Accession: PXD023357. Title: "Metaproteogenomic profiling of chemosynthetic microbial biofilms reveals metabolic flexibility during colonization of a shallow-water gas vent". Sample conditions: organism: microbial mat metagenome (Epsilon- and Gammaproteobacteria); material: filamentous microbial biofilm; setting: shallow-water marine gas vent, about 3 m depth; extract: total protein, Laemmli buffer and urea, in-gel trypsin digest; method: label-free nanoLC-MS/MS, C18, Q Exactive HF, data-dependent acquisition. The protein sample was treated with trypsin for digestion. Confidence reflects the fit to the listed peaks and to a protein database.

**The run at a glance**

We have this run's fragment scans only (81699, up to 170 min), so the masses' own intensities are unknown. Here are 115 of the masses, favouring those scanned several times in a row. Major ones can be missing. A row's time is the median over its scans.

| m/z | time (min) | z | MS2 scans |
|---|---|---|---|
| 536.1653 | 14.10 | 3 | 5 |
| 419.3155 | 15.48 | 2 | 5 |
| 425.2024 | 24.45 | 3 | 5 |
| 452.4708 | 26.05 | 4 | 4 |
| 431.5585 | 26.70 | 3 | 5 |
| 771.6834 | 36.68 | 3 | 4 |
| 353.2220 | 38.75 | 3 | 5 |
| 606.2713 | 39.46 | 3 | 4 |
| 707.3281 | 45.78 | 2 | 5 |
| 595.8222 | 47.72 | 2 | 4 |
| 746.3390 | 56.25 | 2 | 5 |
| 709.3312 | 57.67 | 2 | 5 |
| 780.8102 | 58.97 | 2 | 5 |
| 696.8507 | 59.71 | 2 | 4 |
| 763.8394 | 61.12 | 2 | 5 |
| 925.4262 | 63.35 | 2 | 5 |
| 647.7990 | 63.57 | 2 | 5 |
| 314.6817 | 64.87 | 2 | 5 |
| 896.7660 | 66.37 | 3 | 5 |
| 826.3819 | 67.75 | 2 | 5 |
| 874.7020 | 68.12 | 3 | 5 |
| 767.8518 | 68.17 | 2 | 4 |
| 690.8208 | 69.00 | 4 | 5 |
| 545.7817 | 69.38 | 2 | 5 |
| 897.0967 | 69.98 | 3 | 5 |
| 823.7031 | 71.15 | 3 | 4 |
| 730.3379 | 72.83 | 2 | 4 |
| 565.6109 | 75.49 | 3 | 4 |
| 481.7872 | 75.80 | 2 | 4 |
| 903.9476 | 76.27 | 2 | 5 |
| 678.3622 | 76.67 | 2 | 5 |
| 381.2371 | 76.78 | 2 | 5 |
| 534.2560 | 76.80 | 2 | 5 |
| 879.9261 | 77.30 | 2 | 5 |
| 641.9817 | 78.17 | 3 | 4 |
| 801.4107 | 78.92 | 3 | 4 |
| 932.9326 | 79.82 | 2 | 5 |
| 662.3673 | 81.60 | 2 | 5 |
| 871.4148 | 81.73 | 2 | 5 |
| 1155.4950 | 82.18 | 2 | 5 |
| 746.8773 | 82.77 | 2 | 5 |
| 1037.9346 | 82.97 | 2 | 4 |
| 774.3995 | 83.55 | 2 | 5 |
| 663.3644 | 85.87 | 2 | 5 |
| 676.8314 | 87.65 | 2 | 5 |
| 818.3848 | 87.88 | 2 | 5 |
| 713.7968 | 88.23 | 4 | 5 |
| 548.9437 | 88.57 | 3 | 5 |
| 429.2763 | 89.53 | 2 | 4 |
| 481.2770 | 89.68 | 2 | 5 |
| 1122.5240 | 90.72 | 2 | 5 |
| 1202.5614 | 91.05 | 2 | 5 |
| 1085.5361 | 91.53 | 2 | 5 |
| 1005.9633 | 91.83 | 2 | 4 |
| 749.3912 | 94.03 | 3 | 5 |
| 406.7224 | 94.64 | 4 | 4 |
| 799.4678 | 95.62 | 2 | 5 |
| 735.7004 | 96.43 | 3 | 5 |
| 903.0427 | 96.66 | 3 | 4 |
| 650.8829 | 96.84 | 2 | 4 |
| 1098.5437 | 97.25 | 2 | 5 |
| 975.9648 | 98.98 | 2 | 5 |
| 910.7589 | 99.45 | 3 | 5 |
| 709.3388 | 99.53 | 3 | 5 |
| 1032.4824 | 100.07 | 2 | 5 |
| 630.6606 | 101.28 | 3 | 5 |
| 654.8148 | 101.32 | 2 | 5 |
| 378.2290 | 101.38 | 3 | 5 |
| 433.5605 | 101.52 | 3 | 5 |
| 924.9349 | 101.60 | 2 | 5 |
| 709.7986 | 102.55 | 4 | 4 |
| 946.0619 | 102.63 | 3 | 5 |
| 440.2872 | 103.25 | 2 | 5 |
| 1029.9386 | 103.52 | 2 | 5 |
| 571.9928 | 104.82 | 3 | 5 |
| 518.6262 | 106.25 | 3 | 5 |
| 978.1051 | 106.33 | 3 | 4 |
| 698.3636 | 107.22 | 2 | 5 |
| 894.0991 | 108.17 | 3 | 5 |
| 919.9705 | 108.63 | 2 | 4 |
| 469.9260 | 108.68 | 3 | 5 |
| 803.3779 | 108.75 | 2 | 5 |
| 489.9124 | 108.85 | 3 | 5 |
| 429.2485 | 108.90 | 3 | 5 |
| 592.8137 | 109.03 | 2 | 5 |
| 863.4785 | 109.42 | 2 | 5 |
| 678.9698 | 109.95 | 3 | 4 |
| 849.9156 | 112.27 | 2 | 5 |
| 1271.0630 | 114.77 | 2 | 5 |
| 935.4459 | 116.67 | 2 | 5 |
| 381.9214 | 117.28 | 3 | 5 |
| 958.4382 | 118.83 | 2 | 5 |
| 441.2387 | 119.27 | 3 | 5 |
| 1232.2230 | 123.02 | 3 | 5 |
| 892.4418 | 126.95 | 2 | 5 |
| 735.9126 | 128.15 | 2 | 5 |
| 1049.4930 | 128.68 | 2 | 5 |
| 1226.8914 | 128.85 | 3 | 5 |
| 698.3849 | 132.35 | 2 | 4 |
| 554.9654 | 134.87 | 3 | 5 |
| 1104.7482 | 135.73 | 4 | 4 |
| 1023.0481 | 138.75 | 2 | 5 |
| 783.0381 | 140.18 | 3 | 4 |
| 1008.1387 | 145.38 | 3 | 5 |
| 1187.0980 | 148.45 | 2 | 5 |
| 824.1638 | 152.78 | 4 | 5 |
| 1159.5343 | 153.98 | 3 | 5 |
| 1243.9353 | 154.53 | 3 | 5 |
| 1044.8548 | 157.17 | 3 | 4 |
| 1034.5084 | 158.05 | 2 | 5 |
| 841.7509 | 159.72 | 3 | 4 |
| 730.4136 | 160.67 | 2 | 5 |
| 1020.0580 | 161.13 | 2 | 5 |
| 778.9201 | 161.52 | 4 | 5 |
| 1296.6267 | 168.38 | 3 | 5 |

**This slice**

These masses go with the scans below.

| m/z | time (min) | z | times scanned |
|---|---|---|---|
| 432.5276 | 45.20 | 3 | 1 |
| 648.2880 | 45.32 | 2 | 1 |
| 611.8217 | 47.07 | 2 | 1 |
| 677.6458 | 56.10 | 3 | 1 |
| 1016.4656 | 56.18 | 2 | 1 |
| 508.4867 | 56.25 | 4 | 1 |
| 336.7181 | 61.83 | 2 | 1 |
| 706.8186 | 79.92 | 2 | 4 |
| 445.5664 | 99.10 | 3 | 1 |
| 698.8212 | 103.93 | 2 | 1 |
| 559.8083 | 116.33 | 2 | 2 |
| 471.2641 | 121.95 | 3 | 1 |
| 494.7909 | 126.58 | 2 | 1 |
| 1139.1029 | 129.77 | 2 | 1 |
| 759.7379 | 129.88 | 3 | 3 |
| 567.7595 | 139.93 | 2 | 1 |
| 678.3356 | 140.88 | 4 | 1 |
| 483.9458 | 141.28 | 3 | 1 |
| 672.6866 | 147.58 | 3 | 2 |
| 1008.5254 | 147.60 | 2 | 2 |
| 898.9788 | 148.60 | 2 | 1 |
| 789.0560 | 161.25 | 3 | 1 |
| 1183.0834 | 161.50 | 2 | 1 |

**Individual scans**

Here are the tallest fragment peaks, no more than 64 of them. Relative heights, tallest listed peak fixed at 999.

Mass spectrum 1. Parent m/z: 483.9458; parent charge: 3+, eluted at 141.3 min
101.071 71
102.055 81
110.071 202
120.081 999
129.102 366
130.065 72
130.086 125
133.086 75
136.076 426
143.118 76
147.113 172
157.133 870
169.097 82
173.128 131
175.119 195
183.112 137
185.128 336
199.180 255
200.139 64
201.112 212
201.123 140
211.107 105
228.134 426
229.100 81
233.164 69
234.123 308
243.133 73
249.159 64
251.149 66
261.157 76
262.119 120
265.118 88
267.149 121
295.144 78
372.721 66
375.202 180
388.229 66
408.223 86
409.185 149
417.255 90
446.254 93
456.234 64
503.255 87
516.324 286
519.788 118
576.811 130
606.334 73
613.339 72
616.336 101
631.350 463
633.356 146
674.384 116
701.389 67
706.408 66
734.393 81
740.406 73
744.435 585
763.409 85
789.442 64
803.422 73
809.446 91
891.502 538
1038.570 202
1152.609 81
Peptide candidates: {"ALINFFLDVNRK": "very high"}
Interpreted peaks: 120.081 Imm-F, 157.133 a(2)+, 744.435 y(6)+, 891.502 y(7)+, 631.350 y(5)+, 228.134 internal IN, 129.102 y(1)-H2O+, 185.128 b(2)+, 234.123 internal NF-CO, 516.324 y(4)+, 1038.570 y(8)+, 375.202 internal INF, 147.113 y(1)+, 409.185 internal NFF, 633.356 y(10)++, 576.811 y(9)++, 130.086 y(1)-NH3+, 267.149 internal FF-CO, 262.119 internal NF, 519.788 y(8)++, 446.254 y(7)++, 417.255 y(3)+, 1152.609 y(9)+, 295.144 internal FF, 261.157 internal FL, 613.339 y(5)-H2O+, 233.164 internal FL-CO, 372.721 y(6)++, 200.139 internal IN-CO

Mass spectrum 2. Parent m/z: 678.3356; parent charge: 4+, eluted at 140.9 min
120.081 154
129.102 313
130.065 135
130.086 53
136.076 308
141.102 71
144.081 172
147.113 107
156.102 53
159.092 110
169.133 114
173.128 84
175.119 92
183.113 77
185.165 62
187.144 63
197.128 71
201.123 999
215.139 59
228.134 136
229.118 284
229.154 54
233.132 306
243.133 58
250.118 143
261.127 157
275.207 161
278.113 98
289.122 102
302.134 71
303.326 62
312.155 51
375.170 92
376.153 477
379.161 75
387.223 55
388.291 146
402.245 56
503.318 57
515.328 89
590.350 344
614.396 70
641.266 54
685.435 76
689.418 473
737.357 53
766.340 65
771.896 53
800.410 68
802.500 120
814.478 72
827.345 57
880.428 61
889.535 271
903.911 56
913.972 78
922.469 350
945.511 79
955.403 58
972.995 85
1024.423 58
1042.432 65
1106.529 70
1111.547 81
Peptide candidates: no reliable match

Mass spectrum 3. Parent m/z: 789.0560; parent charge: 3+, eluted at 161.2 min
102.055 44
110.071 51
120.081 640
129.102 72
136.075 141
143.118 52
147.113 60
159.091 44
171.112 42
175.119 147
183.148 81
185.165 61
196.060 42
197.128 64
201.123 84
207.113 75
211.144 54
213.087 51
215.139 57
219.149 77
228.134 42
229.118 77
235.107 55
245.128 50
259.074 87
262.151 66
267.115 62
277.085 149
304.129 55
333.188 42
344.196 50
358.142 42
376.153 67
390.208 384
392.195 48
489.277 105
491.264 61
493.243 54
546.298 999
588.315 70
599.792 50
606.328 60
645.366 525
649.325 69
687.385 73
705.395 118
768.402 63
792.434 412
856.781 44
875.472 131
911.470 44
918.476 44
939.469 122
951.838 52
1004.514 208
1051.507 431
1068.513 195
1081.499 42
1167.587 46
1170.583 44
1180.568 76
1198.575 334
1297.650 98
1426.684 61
Peptide candidates: {"VPFFTISGSDFVEM[Oxidation]FVGVGASR": "very high"}
Interpreted peaks: 546.298 y(6)+, 120.081 Imm-F, 645.366 y(7)+, 1051.507 b(10)+, 792.434 b(7)+, 390.208 y(4)+, 1198.575 b(11)+, 1004.514 y(10)-CH4SO+, 1068.513 y(10)+, 277.085 internal EM[Oxidation], 175.119 y(1)+, 875.472 y(9)-CH4SO+, 939.469 y(9)+, 705.395 b(6)+, 489.277 y(5)+, 1297.650 b(12)+, 259.074 internal EM[Oxidation]-H2O, 201.123 internal IS, 229.118 internal VE, 1180.568 b(11)-H2O+, 687.385 b(6)-H2O+, 376.153 internal VEM[Oxidation], 262.151 y(2)+, 197.128 b(2)+, 1426.684 b(13)+, 491.264 b(4)+, 606.328 internal PFFTI, 215.139 internal TI, 493.243 internal PFFT, 344.196 b(3)+, 245.128 internal PF, 392.195 internal PFF, 1167.587 y(11)+, 918.476 b(9)-H2O+, 1170.583 a(11)+, 102.055 Imm-E, 333.188 y(3)+, 228.134 internal VGA, 358.142 internal VEM[Oxidation]-H2O

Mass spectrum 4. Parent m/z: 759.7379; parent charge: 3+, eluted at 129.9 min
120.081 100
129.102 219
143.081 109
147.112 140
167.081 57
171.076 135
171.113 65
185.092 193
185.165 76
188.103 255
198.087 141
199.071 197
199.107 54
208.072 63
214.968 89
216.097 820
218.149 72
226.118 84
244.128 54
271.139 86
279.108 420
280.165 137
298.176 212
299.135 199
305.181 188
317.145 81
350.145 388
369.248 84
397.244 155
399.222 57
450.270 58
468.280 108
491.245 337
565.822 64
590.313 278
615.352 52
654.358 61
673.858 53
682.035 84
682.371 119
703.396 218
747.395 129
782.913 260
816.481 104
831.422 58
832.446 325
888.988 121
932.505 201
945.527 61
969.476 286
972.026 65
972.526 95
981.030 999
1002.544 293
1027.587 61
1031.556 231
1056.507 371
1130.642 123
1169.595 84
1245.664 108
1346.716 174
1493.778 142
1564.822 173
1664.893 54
Peptide candidates: {"NTTPSIVAFTDKGEILVGESAK": "very high"}
Interpreted peaks: 981.030 y(19)++, 216.097 b(2)+, 491.245 y(5)+, 832.446 y(16)++, 1002.544 y(10)+, 590.313 y(6)+, 782.913 y(15)++, 188.103 a(2)+, 1031.556 y(20)++, 129.102 y(1)-H2O+, 703.396 y(7)+, 298.176 internal PSI, 932.505 y(18)++, 299.135 b(3)-H2O+, 199.071 b(2)-NH3+, 185.092 internal PS, 305.181 y(3)+, 1346.716 y(13)+, 1564.822 y(15)+, 397.244 internal PSIV, 1493.778 y(14)+, 198.087 b(2)-H2O+, 147.112 y(1)+, 280.165 internal PSI-H2O, 747.395 y(14)++, 1130.642 y(11)+, 888.988 y(17)++, 1245.664 y(12)+, 468.280 internal PSIVA, 816.481 y(8)+, 120.081 Imm-F, 972.526 y(19)-NH3++, 317.145 b(3)+, 218.149 y(2)+, 171.113 internal VA, 972.026 y(19)-H2O++, 565.822 y(11)++, 654.358 y(19)+++, 945.527 y(9)+, 167.081 internal PS-H2O, 399.222 internal TPSI, 244.128 internal DK, 199.107 internal TP, 673.858 y(13)++, 615.352 internal PSIVAF

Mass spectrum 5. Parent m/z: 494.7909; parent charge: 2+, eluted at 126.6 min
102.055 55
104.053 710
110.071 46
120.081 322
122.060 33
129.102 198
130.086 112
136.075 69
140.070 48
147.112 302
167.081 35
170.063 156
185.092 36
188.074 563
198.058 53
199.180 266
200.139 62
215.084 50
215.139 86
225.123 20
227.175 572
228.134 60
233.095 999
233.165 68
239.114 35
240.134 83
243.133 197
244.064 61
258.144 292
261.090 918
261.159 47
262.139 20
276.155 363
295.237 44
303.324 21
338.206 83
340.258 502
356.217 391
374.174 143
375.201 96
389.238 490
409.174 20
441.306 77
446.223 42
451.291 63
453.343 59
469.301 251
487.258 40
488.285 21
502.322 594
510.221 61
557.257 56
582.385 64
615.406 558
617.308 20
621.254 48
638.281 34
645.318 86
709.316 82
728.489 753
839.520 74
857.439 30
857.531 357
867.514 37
Peptide candidates: {"MEIILLEK": "very high"}
Interpreted peaks: 233.095 a(2)+, 261.090 b(2)+, 728.489 y(6)+, 104.053 Imm-M, 502.322 y(4)+, 227.175 internal II, 615.406 y(5)+, 340.258 internal IIL, 389.238 y(3)+, 356.217 internal EII, 276.155 y(2)+, 857.531 y(7)+, 147.112 y(1)+, 258.144 y(2)-H2O+, 199.180 internal II-CO, 469.301 internal EIIL, 129.102 y(1)-H2O+, 243.133 internal EI, 374.174 b(3)+, 130.086 y(1)-NH3+, 215.139 internal EI-CO, 338.206 internal EII-H2O, 839.520 y(7)-H2O+, 453.343 internal IILL, 102.055 Imm-E, 487.258 b(4)+, 225.123 internal EI-H2O

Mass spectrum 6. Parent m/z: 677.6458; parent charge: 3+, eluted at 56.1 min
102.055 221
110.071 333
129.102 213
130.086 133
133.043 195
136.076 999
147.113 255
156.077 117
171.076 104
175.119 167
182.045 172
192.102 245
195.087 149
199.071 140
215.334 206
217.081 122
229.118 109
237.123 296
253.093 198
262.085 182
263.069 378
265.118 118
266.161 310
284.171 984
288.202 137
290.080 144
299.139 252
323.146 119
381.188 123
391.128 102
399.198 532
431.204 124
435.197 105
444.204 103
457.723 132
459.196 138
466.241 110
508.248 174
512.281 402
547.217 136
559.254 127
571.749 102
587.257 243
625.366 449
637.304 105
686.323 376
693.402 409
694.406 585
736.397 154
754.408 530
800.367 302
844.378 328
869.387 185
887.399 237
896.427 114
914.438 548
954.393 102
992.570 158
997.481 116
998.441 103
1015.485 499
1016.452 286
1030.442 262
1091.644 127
Peptide candidates: {"YTGHQVNSETC[Carbamidomethyl]ELIDHK": "very high"}
Interpreted peaks: 136.076 Imm-Y, 284.171 y(2)+, 914.438 y(7)+, 399.198 y(3)+, 754.408 y(6)+, 1015.485 y(8)+, 625.366 y(5)+, 512.281 y(4)+, 686.323 b(6)+, 110.071 Imm-H, 266.161 y(2)-H2O+, 800.367 b(7)+, 237.123 a(2)+, 147.113 y(1)+, 587.257 b(5)+, 887.399 b(8)+, 102.055 Imm-E, 129.102 y(1)-H2O+, 253.093 internal DH, 133.043 Imm-C(cam), 869.387 b(8)-H2O+, 262.085 internal TC[Carbamidomethyl], 508.248 y(8)++, 736.397 y(6)-H2O+, 195.087 internal GH, 290.080 internal C[Carbamidomethyl]E, 199.071 internal SE-H2O, 459.196 b(4)+, 130.086 y(1)-NH3+, 457.723 y(7)++, 559.254 b(10)++, 431.204 a(4)+, 381.188 y(3)-H2O+, 217.081 internal SE, 323.146 internal GHQ, 265.118 b(2)+, 997.481 y(8)-H2O+, 896.427 y(7)-H2O+, 229.118 internal ID, 435.197 b(8)-H2O++, 444.204 b(8)++, 391.128 internal ETC[Carbamidomethyl]

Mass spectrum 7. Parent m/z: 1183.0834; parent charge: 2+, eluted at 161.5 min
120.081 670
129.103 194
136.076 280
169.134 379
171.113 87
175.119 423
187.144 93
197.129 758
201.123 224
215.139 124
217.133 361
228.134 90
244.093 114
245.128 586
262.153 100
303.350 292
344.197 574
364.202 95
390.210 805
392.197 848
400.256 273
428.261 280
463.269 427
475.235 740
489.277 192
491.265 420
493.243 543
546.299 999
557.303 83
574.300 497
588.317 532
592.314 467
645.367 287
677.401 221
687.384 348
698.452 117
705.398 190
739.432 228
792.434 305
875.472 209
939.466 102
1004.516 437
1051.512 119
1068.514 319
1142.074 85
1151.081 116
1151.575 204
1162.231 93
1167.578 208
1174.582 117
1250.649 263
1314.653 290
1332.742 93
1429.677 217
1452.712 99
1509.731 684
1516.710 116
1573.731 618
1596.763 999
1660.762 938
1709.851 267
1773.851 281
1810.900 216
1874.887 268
Same neutral mass as scan 3, in a different charge state and at about the same time. The peaks in common include scan 3's y(2)+, y(4)+, y(5)+, y(6)+, y(7)+, y(9)+, y(10)+ and y(11)+.
Peptide candidates: {"VPFFTISGSDFVEM[Oxidation]FVGVGASR": "very high"}
Interpreted peaks: 546.299 y(6)+, 1596.763 y(16)-CH4SO+, 1660.762 y(16)+, 392.197 internal PFF, 390.210 y(4)+, 197.129 b(2)+, 1509.731 y(15)-CH4SO+, 120.081 Imm-F, 1573.731 b(14)+, 245.128 y(2)-NH3+, 344.197 b(3)+, 493.243 internal PFFT, 574.300 b(5)-H2O+, 592.314 b(5)+, 1004.516 y(10)-CH4SO+, 463.269 a(4)+, 175.119 y(1)+, 491.265 b(4)+, 169.134 a(2)+, 687.384 b(6)-H2O+, 1068.514 y(10)+, 792.434 b(7)+, 1314.653 y(12)+, 645.367 y(7)+, 1773.851 y(17)+, 1874.887 y(18)+, 1709.851 y(17)-CH4SO+, 1250.649 y(12)-CH4SO+, 201.123 internal IS, 677.401 a(6)+, 1429.677 y(13)+, 1810.900 y(18)-CH4SO+, 875.472 y(9)-CH4SO+, 1167.578 y(11)+, 1151.575 p-CH4SO++ iso1, 489.277 y(5)+, 705.398 b(6)+, 215.139 internal TI, 1051.512 b(10)+, 1516.710 y(14)+, 1151.081 p-CH4SO++, 939.466 y(9)+, 262.153 y(2)+, 1452.712 y(14)-CH4SO+, 187.144 internal TI-CO, 228.134 internal VGA

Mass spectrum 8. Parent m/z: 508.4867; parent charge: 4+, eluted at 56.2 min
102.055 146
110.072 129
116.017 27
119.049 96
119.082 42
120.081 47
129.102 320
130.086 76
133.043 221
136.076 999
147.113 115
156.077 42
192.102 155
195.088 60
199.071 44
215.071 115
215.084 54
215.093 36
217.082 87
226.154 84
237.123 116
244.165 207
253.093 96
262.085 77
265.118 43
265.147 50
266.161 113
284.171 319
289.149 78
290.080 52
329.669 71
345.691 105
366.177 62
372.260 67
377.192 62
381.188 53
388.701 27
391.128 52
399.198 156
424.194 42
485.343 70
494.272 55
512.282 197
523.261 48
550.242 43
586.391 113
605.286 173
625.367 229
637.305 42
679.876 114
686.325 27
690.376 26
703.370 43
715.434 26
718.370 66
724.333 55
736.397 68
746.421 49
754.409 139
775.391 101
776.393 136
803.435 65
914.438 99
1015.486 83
Same neutral mass as scan 6, in a different charge state and at about the same time. Shared peaks include scan 6's y(1)+, y(2)+, y(3)+, y(4)+, y(5)+, y(6)+, y(7)+ and y(8)+.
Peptide candidates: {"YTGHQVNSETC[Carbamidomethyl]ELIDHK": "very high"}
Interpreted peaks: 136.076 Imm-Y, 129.102 y(1)-H2O+, 284.171 y(2)+, 625.367 y(5)+, 133.043 Imm-C(cam), 512.282 y(4)+, 399.198 y(3)+, 102.055 Imm-E, 754.409 y(6)+, 110.072 Imm-H, 237.123 a(2)+, 147.113 y(1)+, 266.161 y(2)-H2O+, 914.438 y(7)+, 253.093 internal DH, 217.082 internal SE, 1015.486 y(8)+, 262.085 internal TC[Carbamidomethyl], 130.086 y(1)-NH3+, 736.397 y(6)-H2O+, 366.177 internal IDH, 195.088 internal GH, 494.272 y(4)-H2O+, 381.188 y(3)-H2O+, 290.080 internal C[Carbamidomethyl]E, 391.128 internal ETC[Carbamidomethyl], 199.071 internal SE-H2O, 550.242 b(10)-H2O++, 265.118 b(2)+, 424.194 internal TGHQ, 686.325 b(6)+
Looks chimeric with: YGRPMLGC[Carbamidomethyl]TIKPK/3 at m/z 507.61, with 244.165 y(2)+, 372.260 y(3)+, 377.192 b(3)+, 485.343 y(4)+, 586.391 y(5)+, 605.286 b(5)+, 718.370 b(6)+, 746.421 y(6)+, 775.391 b(7)+

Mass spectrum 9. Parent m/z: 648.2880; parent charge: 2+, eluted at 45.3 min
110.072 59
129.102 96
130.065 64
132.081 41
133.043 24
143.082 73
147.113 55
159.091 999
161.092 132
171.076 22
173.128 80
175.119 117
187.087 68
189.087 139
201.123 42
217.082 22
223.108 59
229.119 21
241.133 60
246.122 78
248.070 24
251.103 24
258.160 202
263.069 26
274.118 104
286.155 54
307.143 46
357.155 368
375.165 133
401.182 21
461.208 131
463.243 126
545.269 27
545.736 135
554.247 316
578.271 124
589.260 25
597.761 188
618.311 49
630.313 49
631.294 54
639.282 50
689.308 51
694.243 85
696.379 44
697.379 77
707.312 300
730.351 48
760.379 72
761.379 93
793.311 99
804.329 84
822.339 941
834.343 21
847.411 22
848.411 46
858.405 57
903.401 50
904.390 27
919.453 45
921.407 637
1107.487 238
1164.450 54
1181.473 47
Peptide candidates: {"TSWVDEDRC[Carbamidomethyl]K": "very high"}
Interpreted peaks: 159.091 Imm-W, 822.339 y(6)+, 921.407 y(7)+, 357.155 b(3)-H2O+, 554.247 y(8)++, 707.312 y(5)+, 1107.487 y(8)+, 258.160 internal WV-CO, 597.761 y(9)++, 189.087 b(2)+, 545.736 y(8)-NH3++, 375.165 b(3)+, 161.092 a(2)+, 461.208 y(7)++, 463.243 y(3)+, 578.271 y(4)+, 274.118 internal SW, 129.102 y(1)-H2O+, 804.329 y(6)-H2O+, 246.122 internal SW-CO, 147.113 y(1)+, 286.155 internal WV, 689.308 y(5)-H2O+, 903.401 y(7)-H2O+, 639.282 p-H2O++, 307.143 y(2)+, 589.260 b(5)+, 133.043 Imm-C(cam), 171.076 b(2)-H2O+, 401.182 internal WVD

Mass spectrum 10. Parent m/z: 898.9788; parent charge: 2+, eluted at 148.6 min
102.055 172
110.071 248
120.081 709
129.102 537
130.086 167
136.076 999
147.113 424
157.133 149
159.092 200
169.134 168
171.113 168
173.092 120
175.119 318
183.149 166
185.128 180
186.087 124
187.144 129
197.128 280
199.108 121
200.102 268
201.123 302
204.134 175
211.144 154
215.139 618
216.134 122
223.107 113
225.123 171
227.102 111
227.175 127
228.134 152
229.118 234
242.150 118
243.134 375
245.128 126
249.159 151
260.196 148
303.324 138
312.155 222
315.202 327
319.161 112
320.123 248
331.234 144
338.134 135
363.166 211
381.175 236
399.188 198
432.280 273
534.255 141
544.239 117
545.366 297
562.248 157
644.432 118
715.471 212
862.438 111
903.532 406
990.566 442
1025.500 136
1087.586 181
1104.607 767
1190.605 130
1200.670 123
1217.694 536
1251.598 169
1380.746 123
Peptide candidates: {"ELSSYLNSGMAVLTAIK": "very high"}
Interpreted peaks: 136.076 Imm-Y, 1104.607 y(11)+, 215.139 a(2)+, 129.102 y(1)-H2O+, 1217.694 y(12)+, 990.566 y(10)+, 147.113 y(1)+, 903.532 y(9)+, 243.134 b(2)+, 201.123 internal LS, 545.366 y(5)+, 432.280 y(4)+, 320.123 internal SSY-H2O, 312.155 b(3)-H2O+, 715.471 y(7)+, 399.188 b(4)-H2O+, 1087.586 y(11)-NH3+, 185.128 internal AI, 102.055 a(1)+, 225.123 b(2)-H2O+, 171.113 internal AV, 130.086 y(1)-NH3+, 562.248 b(5)-H2O+, 228.134 internal LN, 157.133 internal AI-CO, 260.196 y(2)+, 331.234 y(3)+, 338.134 internal SSY, 1380.746 y(13)+, 1200.670 y(12)-NH3+, 173.092 internal TA, 644.432 y(6)+

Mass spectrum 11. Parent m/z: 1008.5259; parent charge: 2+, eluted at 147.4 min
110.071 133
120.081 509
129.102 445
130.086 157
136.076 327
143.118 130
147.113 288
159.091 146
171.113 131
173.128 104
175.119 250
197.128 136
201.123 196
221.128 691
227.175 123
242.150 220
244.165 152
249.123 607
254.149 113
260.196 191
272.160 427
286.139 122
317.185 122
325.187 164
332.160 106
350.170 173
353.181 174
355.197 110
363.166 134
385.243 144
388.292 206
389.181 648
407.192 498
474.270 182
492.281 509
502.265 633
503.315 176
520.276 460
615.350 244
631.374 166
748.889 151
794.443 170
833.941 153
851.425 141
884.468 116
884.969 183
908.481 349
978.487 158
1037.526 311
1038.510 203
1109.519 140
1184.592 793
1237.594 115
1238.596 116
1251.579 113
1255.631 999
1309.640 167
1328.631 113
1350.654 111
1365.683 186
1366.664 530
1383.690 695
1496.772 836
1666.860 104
Peptide candidates: {"TFTGIIQAFENYQDKLK": "very high"}
Interpreted peaks: 1255.631 y(10)+, 1496.772 y(12)+, 1184.592 y(9)+, 1383.690 y(11)+, 221.128 a(2)+, 389.181 b(4)-H2O+, 502.265 b(5)-H2O+, 249.123 b(2)+, 1366.664 y(11)-NH3+, 120.081 Imm-F, 492.281 a(5)+, 407.192 b(4)+, 520.276 b(5)+, 129.102 y(1)-H2O+, 272.160 internal TGI, 908.481 y(7)+, 136.076 Imm-Y, 1037.526 y(8)+, 147.113 y(1)+, 615.350 b(6)-H2O+, 242.150 internal IQ, 388.292 y(3)+, 260.196 y(2)+, 1365.683 y(11)-H2O+, 884.969 y(15)++ iso1, 503.315 y(4)+, 350.170 b(3)+, 794.443 y(6)+, 631.374 y(5)+, 130.086 y(1)-NH3+, 833.941 y(14)++, 748.889 y(12)++, 385.243 internal TGII, 171.113 internal GI, 143.118 internal GI-CO, 227.175 internal II, 884.468 y(15)++, 1238.596 y(10)-NH3+, 254.149 internal TGI-H2O, 332.160 b(3)-H2O+

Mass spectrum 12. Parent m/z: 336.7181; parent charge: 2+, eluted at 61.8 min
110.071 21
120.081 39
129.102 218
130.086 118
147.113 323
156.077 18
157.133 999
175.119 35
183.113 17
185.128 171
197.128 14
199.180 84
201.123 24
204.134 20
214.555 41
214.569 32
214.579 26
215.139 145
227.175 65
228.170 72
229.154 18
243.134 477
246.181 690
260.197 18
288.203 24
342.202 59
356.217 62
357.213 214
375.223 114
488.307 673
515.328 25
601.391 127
Peptide candidates: {"AIIATLA": "very low", "ALLATLA": "very low", "ALIATLA": "very low", "ALIATIA": "very low"}
Interpreted peaks, taking the likeliest candidate: 157.133 a(2)+, 488.307 y(5)+, 357.213 y(4)-H2O+, 185.128 b(2)+, 215.139 internal TL, 601.391 y(6)+, 375.223 y(4)+, 199.180 internal II-CO, 227.175 internal II, 197.128 internal TL-H2O

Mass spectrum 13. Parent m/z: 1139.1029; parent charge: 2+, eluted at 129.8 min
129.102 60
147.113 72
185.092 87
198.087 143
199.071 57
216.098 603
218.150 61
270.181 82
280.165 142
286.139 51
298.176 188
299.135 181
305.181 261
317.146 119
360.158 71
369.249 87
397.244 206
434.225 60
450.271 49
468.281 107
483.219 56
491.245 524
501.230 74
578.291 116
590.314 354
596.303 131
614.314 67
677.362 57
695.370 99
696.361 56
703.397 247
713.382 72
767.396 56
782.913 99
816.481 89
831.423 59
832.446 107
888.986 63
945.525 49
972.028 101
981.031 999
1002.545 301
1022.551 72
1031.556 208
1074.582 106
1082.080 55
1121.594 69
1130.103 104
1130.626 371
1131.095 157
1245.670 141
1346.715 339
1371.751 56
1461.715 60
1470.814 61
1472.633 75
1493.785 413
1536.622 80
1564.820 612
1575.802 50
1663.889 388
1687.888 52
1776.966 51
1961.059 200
Same neutral mass as scan 4, in a different charge state and at about the same time. The peaks in common include scan 4's y(13)+, y(14)+, y(15)+, y(15)++, y(16)++, y(17)++, y(19)++ and y(20)++.
Peptide candidates: {"NTTPSIVAFTDKGEILVGESAK": "very high"}
Interpreted peaks: 981.031 y(19)++, 1564.820 y(15)+, 216.098 b(2)+, 491.245 y(5)+, 1493.785 y(14)+, 1663.889 y(16)+, 590.314 y(6)+, 1346.715 y(13)+, 1002.545 y(10)+, 305.181 y(3)+, 703.397 y(7)+, 1031.556 y(20)++, 397.244 internal PSIV, 1961.059 y(19)+, 298.176 internal PSI, 299.135 b(3)-H2O+, 198.087 b(2)-H2O+, 280.165 internal PSI-H2O, 1245.670 y(12)+, 596.303 b(6)-H2O+, 317.146 b(3)+, 468.281 internal PSIVA, 832.446 y(16)++, 1130.103 p-H2O++, 972.028 y(19)-H2O++, 695.370 b(7)-H2O+, 782.913 y(15)++, 816.481 y(8)+, 185.092 internal PS, 270.181 internal LVG, 501.230 b(5)+, 147.113 y(1)+, 713.382 b(7)+, 1022.551 y(20)-H2O++, 614.314 b(6)+, 888.986 y(17)++, 218.150 y(2)+, 434.225 y(4)+, 129.102 y(1)-H2O+, 1461.715 b(14)+, 199.071 b(2)-NH3+, 767.396 b(8)-NH3+, 696.361 b(7)-NH3+, 483.219 b(5)-H2O+, 1082.080 y(21)++, 1687.888 b(16)+, 286.139 internal TPS, 1776.966 y(17)+, 945.525 y(9)+

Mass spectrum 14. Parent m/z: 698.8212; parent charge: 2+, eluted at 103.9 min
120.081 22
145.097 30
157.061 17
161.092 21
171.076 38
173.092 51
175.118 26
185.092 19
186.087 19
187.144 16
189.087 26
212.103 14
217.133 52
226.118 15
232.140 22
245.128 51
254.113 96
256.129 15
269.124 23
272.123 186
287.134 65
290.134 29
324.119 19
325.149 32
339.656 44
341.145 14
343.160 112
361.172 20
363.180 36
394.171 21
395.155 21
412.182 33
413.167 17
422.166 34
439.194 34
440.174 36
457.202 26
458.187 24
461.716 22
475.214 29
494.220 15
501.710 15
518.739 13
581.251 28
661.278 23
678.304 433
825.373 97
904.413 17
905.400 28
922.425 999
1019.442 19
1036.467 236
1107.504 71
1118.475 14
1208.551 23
Peptide candidates: {"STTANPFPSMMGR": "very high"}
Interpreted peaks: 922.425 y(8)+, 678.304 y(6)+, 1036.467 y(9)+, 272.123 b(3)-H2O+, 343.160 b(4)-H2O+, 825.373 y(7)+, 1107.504 y(10)+, 287.134 internal TAN, 217.133 internal PF-CO, 173.092 internal TA, 245.128 internal PF, 339.656 y(6)++, 171.076 b(2)-H2O+, 363.180 y(3)+, 145.097 internal TA-CO, 475.214 b(5)+, 290.134 b(3)+, 581.251 y(5)+, 905.400 y(8)-NH3+, 175.118 y(1)+, 189.087 b(2)+, 457.202 b(5)-H2O+, 458.187 b(5)-NH3+, 1208.551 y(11)+, 661.278 y(6)-NH3+, 269.124 internal TAN-H2O, 461.716 y(8)++, 232.140 y(2)+, 120.081 Imm-F, 161.092 a(2)+, 361.172 b(4)+, 185.092 internal PS, 186.087 internal AN, 1019.442 y(9)-NH3+, 904.413 y(8)-H2O+, 494.220 y(4)+, 212.103 internal NP, 518.739 y(9)++

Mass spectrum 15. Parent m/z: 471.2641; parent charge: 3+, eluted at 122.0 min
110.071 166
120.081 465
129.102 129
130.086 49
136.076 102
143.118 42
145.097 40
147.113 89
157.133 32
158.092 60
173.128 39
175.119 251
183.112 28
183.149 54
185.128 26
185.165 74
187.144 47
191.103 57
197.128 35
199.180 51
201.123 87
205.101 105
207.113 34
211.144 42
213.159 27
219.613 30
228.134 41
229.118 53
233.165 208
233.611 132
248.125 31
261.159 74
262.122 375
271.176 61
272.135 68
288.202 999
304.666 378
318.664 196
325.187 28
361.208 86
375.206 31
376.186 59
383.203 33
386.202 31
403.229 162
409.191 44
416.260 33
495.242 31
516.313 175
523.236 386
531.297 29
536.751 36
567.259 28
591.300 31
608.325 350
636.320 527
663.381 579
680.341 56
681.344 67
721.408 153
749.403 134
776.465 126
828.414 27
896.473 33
Peptide candidates: {"RDHGGLIFIDLR": "high", "RDHGGIIFIDLR": "very low"}
Interpreted peaks, taking the likeliest candidate: 288.202 y(2)+, 663.381 y(5)+, 636.320 b(6)+, 120.081 Imm-F, 523.236 b(5)+, 262.122 b(5)++, 608.325 a(6)+, 175.119 y(1)+, 233.165 internal IF-CO, 318.664 b(6)++, 516.313 y(4)+, 110.071 Imm-H, 403.229 y(3)+, 721.408 a(7)+, 749.403 b(7)+, 233.611 b(4)++, 776.465 y(6)+, 205.101 b(3)++, 201.123 internal ID-CO, 261.159 internal IF, 272.135 b(2)+, 271.176 y(2)-NH3+, 158.092 y(1)-NH3+, 376.186 internal FID, 229.118 internal ID, 409.191 b(3)+, 228.134 internal GGL, 896.473 b(8)+, 375.206 b(7)++, 386.202 y(3)-NH3+, 495.242 a(5)+

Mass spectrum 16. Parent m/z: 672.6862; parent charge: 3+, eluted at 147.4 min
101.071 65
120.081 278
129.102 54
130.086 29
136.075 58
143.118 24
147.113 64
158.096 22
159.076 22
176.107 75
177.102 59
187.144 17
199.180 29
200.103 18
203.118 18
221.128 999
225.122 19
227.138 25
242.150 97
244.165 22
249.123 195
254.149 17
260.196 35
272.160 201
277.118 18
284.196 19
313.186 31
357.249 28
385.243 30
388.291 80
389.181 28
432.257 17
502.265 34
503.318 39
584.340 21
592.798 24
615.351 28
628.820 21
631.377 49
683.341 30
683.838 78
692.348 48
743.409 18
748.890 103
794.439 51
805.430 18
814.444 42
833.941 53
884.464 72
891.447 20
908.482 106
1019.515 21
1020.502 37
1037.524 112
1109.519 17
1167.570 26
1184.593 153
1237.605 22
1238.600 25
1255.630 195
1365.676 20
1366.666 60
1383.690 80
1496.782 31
The same neutral mass as scan 11, in a different charge state and at about the same time. Recurring here: that scan's y(8)+, y(9)+, y(10)+, y(11)+, y(12)+, y(12)++, y(14)++ and y(15)++.
Peptide candidates: {"TFTGIIQAFENYQDKLK": "very high"}
Interpreted peaks: 221.128 a(2)+, 120.081 Imm-F, 272.160 internal TGI, 1255.630 y(10)+, 249.123 b(2)+, 1184.593 y(9)+, 1037.524 y(8)+, 908.482 y(7)+, 748.890 y(12)++, 242.150 internal IQ, 1383.690 y(11)+, 388.291 y(3)+, 683.838 y(11)-NH3++, 884.464 y(15)++, 101.071 Imm-Q, 147.113 y(1)+, 1366.666 y(11)-NH3+, 136.075 Imm-Y, 129.102 y(1)-H2O+, 833.941 y(14)++, 794.439 y(6)+, 631.377 y(5)+, 692.348 y(11)++, 814.444 b(8)-H2O+, 503.318 y(4)+, 1020.502 y(8)-NH3+, 260.196 y(2)+, 502.265 b(5)-H2O+, 1496.782 y(12)+, 313.186 internal IQA, 385.243 internal TGII, 683.341 y(11)-H2O++, 130.086 y(1)-NH3+, 389.181 b(4)-H2O+, 615.351 b(6)-H2O+, 1167.570 y(9)-NH3+, 1238.600 y(10)-NH3+, 592.798 y(9)++, 159.076 internal TG, 1019.515 y(8)-H2O+, 1365.676 y(11)-H2O+, 891.447 y(7)-NH3+, 284.196 internal GII, 277.118 internal FE, 805.430 y(13)++, 200.103 internal QA, 743.409 b(7)-H2O+, 254.149 internal TGI-H2O

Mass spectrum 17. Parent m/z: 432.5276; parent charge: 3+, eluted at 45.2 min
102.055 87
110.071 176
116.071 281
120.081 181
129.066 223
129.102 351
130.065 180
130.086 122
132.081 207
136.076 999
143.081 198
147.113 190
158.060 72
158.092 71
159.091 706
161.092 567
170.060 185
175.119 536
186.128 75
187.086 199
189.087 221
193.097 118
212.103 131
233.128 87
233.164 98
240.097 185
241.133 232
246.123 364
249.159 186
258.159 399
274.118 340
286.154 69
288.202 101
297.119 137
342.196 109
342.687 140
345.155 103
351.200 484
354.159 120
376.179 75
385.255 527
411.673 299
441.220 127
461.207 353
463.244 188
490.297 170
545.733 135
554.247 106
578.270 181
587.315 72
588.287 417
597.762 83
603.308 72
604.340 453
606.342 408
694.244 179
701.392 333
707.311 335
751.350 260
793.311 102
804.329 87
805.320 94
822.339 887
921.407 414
Same neutral mass as scan 9, in a different charge state and at about the same time. Recurring here: scan 9's y(3)+, y(4)+, y(5)+, y(6)+, y(7)+, y(7)++, y(8)++ and y(9)++.
Peptide candidates: {"TSWVDEDRC[Carbamidomethyl]K": "very high"}
Interpreted peaks: 822.339 y(6)+, 159.091 Imm-W, 161.092 a(2)+, 921.407 y(7)+, 461.207 y(7)++, 129.102 y(1)-H2O+, 707.311 y(5)+, 411.673 y(6)++, 189.087 b(2)+, 147.113 y(1)+, 463.244 y(3)+, 578.270 y(4)+, 545.733 y(8)-NH3++, 130.086 y(1)-NH3+, 354.159 y(5)++, 554.247 y(8)++, 345.155 y(5)-H2O++, 805.320 y(6)-NH3+, 804.329 y(6)-H2O+, 102.055 Imm-E, 597.762 y(9)++

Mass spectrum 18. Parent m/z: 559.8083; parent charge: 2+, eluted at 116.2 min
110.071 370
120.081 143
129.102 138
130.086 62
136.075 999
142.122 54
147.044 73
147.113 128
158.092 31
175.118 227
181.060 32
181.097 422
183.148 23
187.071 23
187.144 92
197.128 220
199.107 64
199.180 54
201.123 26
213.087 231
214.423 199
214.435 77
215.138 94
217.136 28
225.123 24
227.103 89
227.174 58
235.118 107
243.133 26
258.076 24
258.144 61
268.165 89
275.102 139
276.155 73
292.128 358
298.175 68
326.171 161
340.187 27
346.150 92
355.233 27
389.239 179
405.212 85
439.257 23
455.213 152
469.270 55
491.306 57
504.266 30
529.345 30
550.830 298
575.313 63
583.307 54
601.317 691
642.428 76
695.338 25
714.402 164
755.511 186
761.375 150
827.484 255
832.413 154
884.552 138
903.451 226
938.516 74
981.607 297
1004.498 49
Peptide candidates: {"YQLLPDIEK": "very high"}
Interpreted peaks: 136.075 Imm-Y, 601.317 y(5)+, 292.128 b(2)+, 827.484 y(7)+, 389.239 y(3)+, 714.402 y(6)+, 326.171 internal LPD, 455.213 internal PDIE, 275.102 b(2)-NH3+, 129.102 y(1)-H2O+, 147.113 y(1)+, 405.212 b(3)+, 938.516 y(8)-NH3+, 276.155 y(2)+, 130.086 y(1)-NH3+, 258.144 y(2)-H2O+, 469.270 y(8)-H2O++, 583.307 y(5)-H2O+, 504.266 y(4)+, 355.233 internal QLL, 439.257 internal LLPD

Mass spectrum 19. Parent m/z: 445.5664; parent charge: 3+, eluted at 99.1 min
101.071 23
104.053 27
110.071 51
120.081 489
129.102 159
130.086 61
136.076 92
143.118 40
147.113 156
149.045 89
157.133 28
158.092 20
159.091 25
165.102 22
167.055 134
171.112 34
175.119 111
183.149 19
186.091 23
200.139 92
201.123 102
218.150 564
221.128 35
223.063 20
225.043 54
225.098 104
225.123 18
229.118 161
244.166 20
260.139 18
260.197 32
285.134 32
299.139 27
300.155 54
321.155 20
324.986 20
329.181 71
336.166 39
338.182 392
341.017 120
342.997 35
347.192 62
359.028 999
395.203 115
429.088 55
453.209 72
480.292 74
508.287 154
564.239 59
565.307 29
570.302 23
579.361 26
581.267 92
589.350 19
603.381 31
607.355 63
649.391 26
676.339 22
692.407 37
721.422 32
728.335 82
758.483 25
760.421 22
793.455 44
Peptide candidates: {"SHLGIVFQDYR": "very high"}
Interpreted peaks: 120.081 Imm-F, 338.182 b(3)+, 508.287 b(5)+, 395.203 b(4)+, 175.119 y(1)+, 225.098 b(2)+, 581.267 y(4)+, 136.076 Imm-Y, 728.335 y(5)+, 480.292 a(5)+, 453.209 y(3)+, 607.355 b(6)+, 564.239 y(4)-NH3+, 110.071 Imm-H, 579.361 a(6)+, 101.071 Imm-Q, 158.092 y(1)-NH3+, 321.155 y(2)-NH3+, 589.350 b(6)-H2O+

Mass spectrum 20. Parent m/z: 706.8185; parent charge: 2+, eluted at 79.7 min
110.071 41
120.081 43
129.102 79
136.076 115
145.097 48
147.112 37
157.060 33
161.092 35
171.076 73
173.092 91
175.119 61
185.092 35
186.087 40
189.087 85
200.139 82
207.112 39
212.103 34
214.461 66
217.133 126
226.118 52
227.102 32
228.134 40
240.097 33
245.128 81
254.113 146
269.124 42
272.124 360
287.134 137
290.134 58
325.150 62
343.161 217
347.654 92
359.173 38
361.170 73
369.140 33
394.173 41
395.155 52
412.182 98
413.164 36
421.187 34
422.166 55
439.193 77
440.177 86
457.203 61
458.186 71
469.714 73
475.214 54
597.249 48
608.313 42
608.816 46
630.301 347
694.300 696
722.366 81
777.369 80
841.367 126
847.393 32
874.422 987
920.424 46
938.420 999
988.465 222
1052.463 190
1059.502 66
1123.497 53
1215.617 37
Relative to scan 14, the neutral mass is about 15.99 Da heavier. Recurring here: scan 14's b(2)+, b(3)+, b(4)+, b(5)+ and y(1)+. Moved by the same mass, divided by the ion's charge: that scan's y(5)+ to 597.249, y(6)+ to 694.300, y(6)++ to 347.654, y(7)+ to 841.367, y(8)+ to 938.420.
Peptide candidates: {"STTANPFPSMM[Oxidation]GR": "low", "STTANPFPSM[Oxidation]MGR": "low"}
Interpreted peaks, taking the likeliest candidate: 938.420 y(8)+, 874.422 y(8)-CH4SO+, 694.300 y(6)+, 272.124 b(3)-H2O+, 630.301 y(6)-CH4SO+, 988.465 y(9)-CH4SO+, 343.161 b(4)-H2O+, 1052.463 y(9)+, 287.134 internal TAN, 217.133 internal PF-CO, 841.367 y(7)+, 412.182 y(7)-H2O++, 347.654 y(6)++, 173.092 internal TA, 189.087 b(2)+, 245.128 internal PF, 777.369 y(7)-CH4SO+, 469.714 y(8)++, 171.076 b(2)-H2O+, 361.170 b(4)+, 458.186 b(5)-NH3+, 1059.502 y(10)-CH4SO+, 457.203 b(5)-H2O+, 175.119 y(1)+, 290.134 b(3)+, 475.214 b(5)+, 1123.497 y(10)+, 145.097 internal TA-CO, 597.249 y(5)+, 120.081 Imm-F, 269.124 internal TAN-H2O, 186.087 internal AN, 359.173 internal NPF, 185.092 internal PS, 161.092 a(2)+, 212.103 internal NP, 421.187 y(7)++

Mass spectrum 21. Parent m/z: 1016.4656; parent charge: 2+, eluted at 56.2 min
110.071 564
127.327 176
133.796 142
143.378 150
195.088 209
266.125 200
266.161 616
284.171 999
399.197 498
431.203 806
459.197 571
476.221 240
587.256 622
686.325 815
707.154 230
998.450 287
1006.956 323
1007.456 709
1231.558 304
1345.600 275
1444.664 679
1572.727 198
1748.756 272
Peptide candidates: {"YTGHQVNSETC[Carbamidomethyl]ELIDHK picked at isotope +1": "high"}
Interpreted peaks: 284.171 y(2)+, 686.325 b(6)+, 431.203 a(4)+, 1007.456 p-NH3++, 1444.664 y(12)+, 587.256 b(5)+, 266.161 y(2)-H2O+, 459.197 b(4)+, 110.071 Imm-H, 399.197 y(3)+, 1006.956 p-H2O++, 1231.558 y(10)+, 1345.600 y(11)+, 195.088 internal GH, 266.125 internal HQ, 1572.727 y(13)+

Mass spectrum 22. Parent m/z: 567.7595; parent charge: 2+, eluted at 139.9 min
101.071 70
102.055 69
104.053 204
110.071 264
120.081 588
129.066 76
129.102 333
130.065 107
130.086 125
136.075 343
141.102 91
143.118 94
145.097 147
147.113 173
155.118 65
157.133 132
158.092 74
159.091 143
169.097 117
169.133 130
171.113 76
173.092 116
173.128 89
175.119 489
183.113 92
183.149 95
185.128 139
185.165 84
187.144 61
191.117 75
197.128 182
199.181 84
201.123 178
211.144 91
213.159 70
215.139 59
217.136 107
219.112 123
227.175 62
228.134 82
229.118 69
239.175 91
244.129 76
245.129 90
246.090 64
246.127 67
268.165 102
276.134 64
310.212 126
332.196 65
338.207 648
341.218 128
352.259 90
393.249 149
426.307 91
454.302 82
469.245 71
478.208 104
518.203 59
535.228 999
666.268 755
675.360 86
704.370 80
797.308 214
Peptide candidates: {"[Gln->pyro-Glu]-QLLMMGGMDR": "very high"}
Interpreted peaks: 535.228 y(5)+, 666.268 y(6)+, 338.207 b(3)+, 175.119 y(1)+, 797.308 y(7)+, 104.053 Imm-M, 197.128 a(2)+, 310.212 a(3)+, 478.208 y(4)+, 158.092 y(1)-NH3+, 469.245 b(4)+, 101.071 Imm-Q, 246.090 internal MGG, 518.203 y(5)-NH3+

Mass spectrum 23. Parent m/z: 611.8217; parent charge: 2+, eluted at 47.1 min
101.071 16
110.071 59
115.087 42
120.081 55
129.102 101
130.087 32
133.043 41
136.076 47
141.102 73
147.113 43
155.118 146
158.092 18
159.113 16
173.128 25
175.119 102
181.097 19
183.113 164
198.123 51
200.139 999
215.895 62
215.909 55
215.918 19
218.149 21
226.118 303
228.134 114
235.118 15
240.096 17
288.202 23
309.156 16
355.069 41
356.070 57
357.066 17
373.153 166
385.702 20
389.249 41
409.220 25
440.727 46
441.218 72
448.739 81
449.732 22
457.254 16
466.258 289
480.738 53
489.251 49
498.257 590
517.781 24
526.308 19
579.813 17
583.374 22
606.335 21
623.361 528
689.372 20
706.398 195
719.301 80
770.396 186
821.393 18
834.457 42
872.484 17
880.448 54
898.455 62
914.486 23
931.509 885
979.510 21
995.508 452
Peptide candidates: {"NIPQM[Oxidation]PHTLR": "very high"}
Interpreted peaks: 200.139 a(2)+, 931.509 y(8)-CH4SO+, 498.257 y(8)++, 623.361 y(5)+, 995.508 y(8)+, 226.118 internal PQ, 466.258 y(8)-CH4SO++, 706.398 y(6)-CH4SO+, 770.396 y(6)+, 373.153 internal PQM[Oxidation], 228.134 b(2)+, 175.119 y(1)+, 441.218 y(7)-NH3++, 898.455 y(7)+, 110.071 Imm-H, 880.448 y(7)-H2O+, 198.123 internal PQ-CO, 489.251 y(8)-H2O++, 440.727 y(7)-H2O++, 834.457 y(7)-CH4SO+, 389.249 y(3)+, 288.202 y(2)+, 449.732 y(7)++, 606.335 y(5)-NH3+, 385.702 y(6)++, 526.308 y(4)+, 158.092 y(1)-NH3+, 101.071 Imm-Q, 235.118 internal PH

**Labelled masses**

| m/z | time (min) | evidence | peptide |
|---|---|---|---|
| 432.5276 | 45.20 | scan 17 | TSWVDEDRC[Carbamidomethyl]K |
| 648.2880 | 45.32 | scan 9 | TSWVDEDRC[Carbamidomethyl]K |
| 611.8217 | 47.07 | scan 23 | NIPQM[Oxidation]PHTLR |
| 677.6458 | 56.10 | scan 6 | YTGHQVNSETC[Carbamidomethyl]ELIDHK |
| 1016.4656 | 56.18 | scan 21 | YTGHQVNSETC[Carbamidomethyl]ELIDHK picked at isotope +1 |
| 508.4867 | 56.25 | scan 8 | YTGHQVNSETC[Carbamidomethyl]ELIDHK |
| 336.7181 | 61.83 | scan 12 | AIIATLA (only a guess) |
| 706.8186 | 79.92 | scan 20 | STTANPFPSMM[Oxidation]GR (site uncertain) |
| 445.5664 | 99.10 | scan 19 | SHLGIVFQDYR |
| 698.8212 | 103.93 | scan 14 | STTANPFPSMMGR |
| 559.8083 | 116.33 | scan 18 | YQLLPDIEK |
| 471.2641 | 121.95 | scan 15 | RDHGGLIFIDLR |
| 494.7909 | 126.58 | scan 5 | MEIILLEK |
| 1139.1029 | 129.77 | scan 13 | NTTPSIVAFTDKGEILVGESAK |
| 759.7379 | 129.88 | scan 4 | NTTPSIVAFTDKGEILVGESAK |
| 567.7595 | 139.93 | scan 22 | [Gln->pyro-Glu]-QLLMMGGMDR |
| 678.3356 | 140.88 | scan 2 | unknown |
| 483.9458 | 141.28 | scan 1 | ALINFFLDVNRK |
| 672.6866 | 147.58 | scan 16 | TFTGIIQAFENYQDKLK |
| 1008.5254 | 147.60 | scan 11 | TFTGIIQAFENYQDKLK |
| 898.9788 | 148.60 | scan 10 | ELSSYLNSGMAVLTAIK |
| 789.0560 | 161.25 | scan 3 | VPFFTISGSDFVEM[Oxidation]FVGVGASR |
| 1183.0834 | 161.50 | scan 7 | VPFFTISGSDFVEM[Oxidation]FVGVGASR |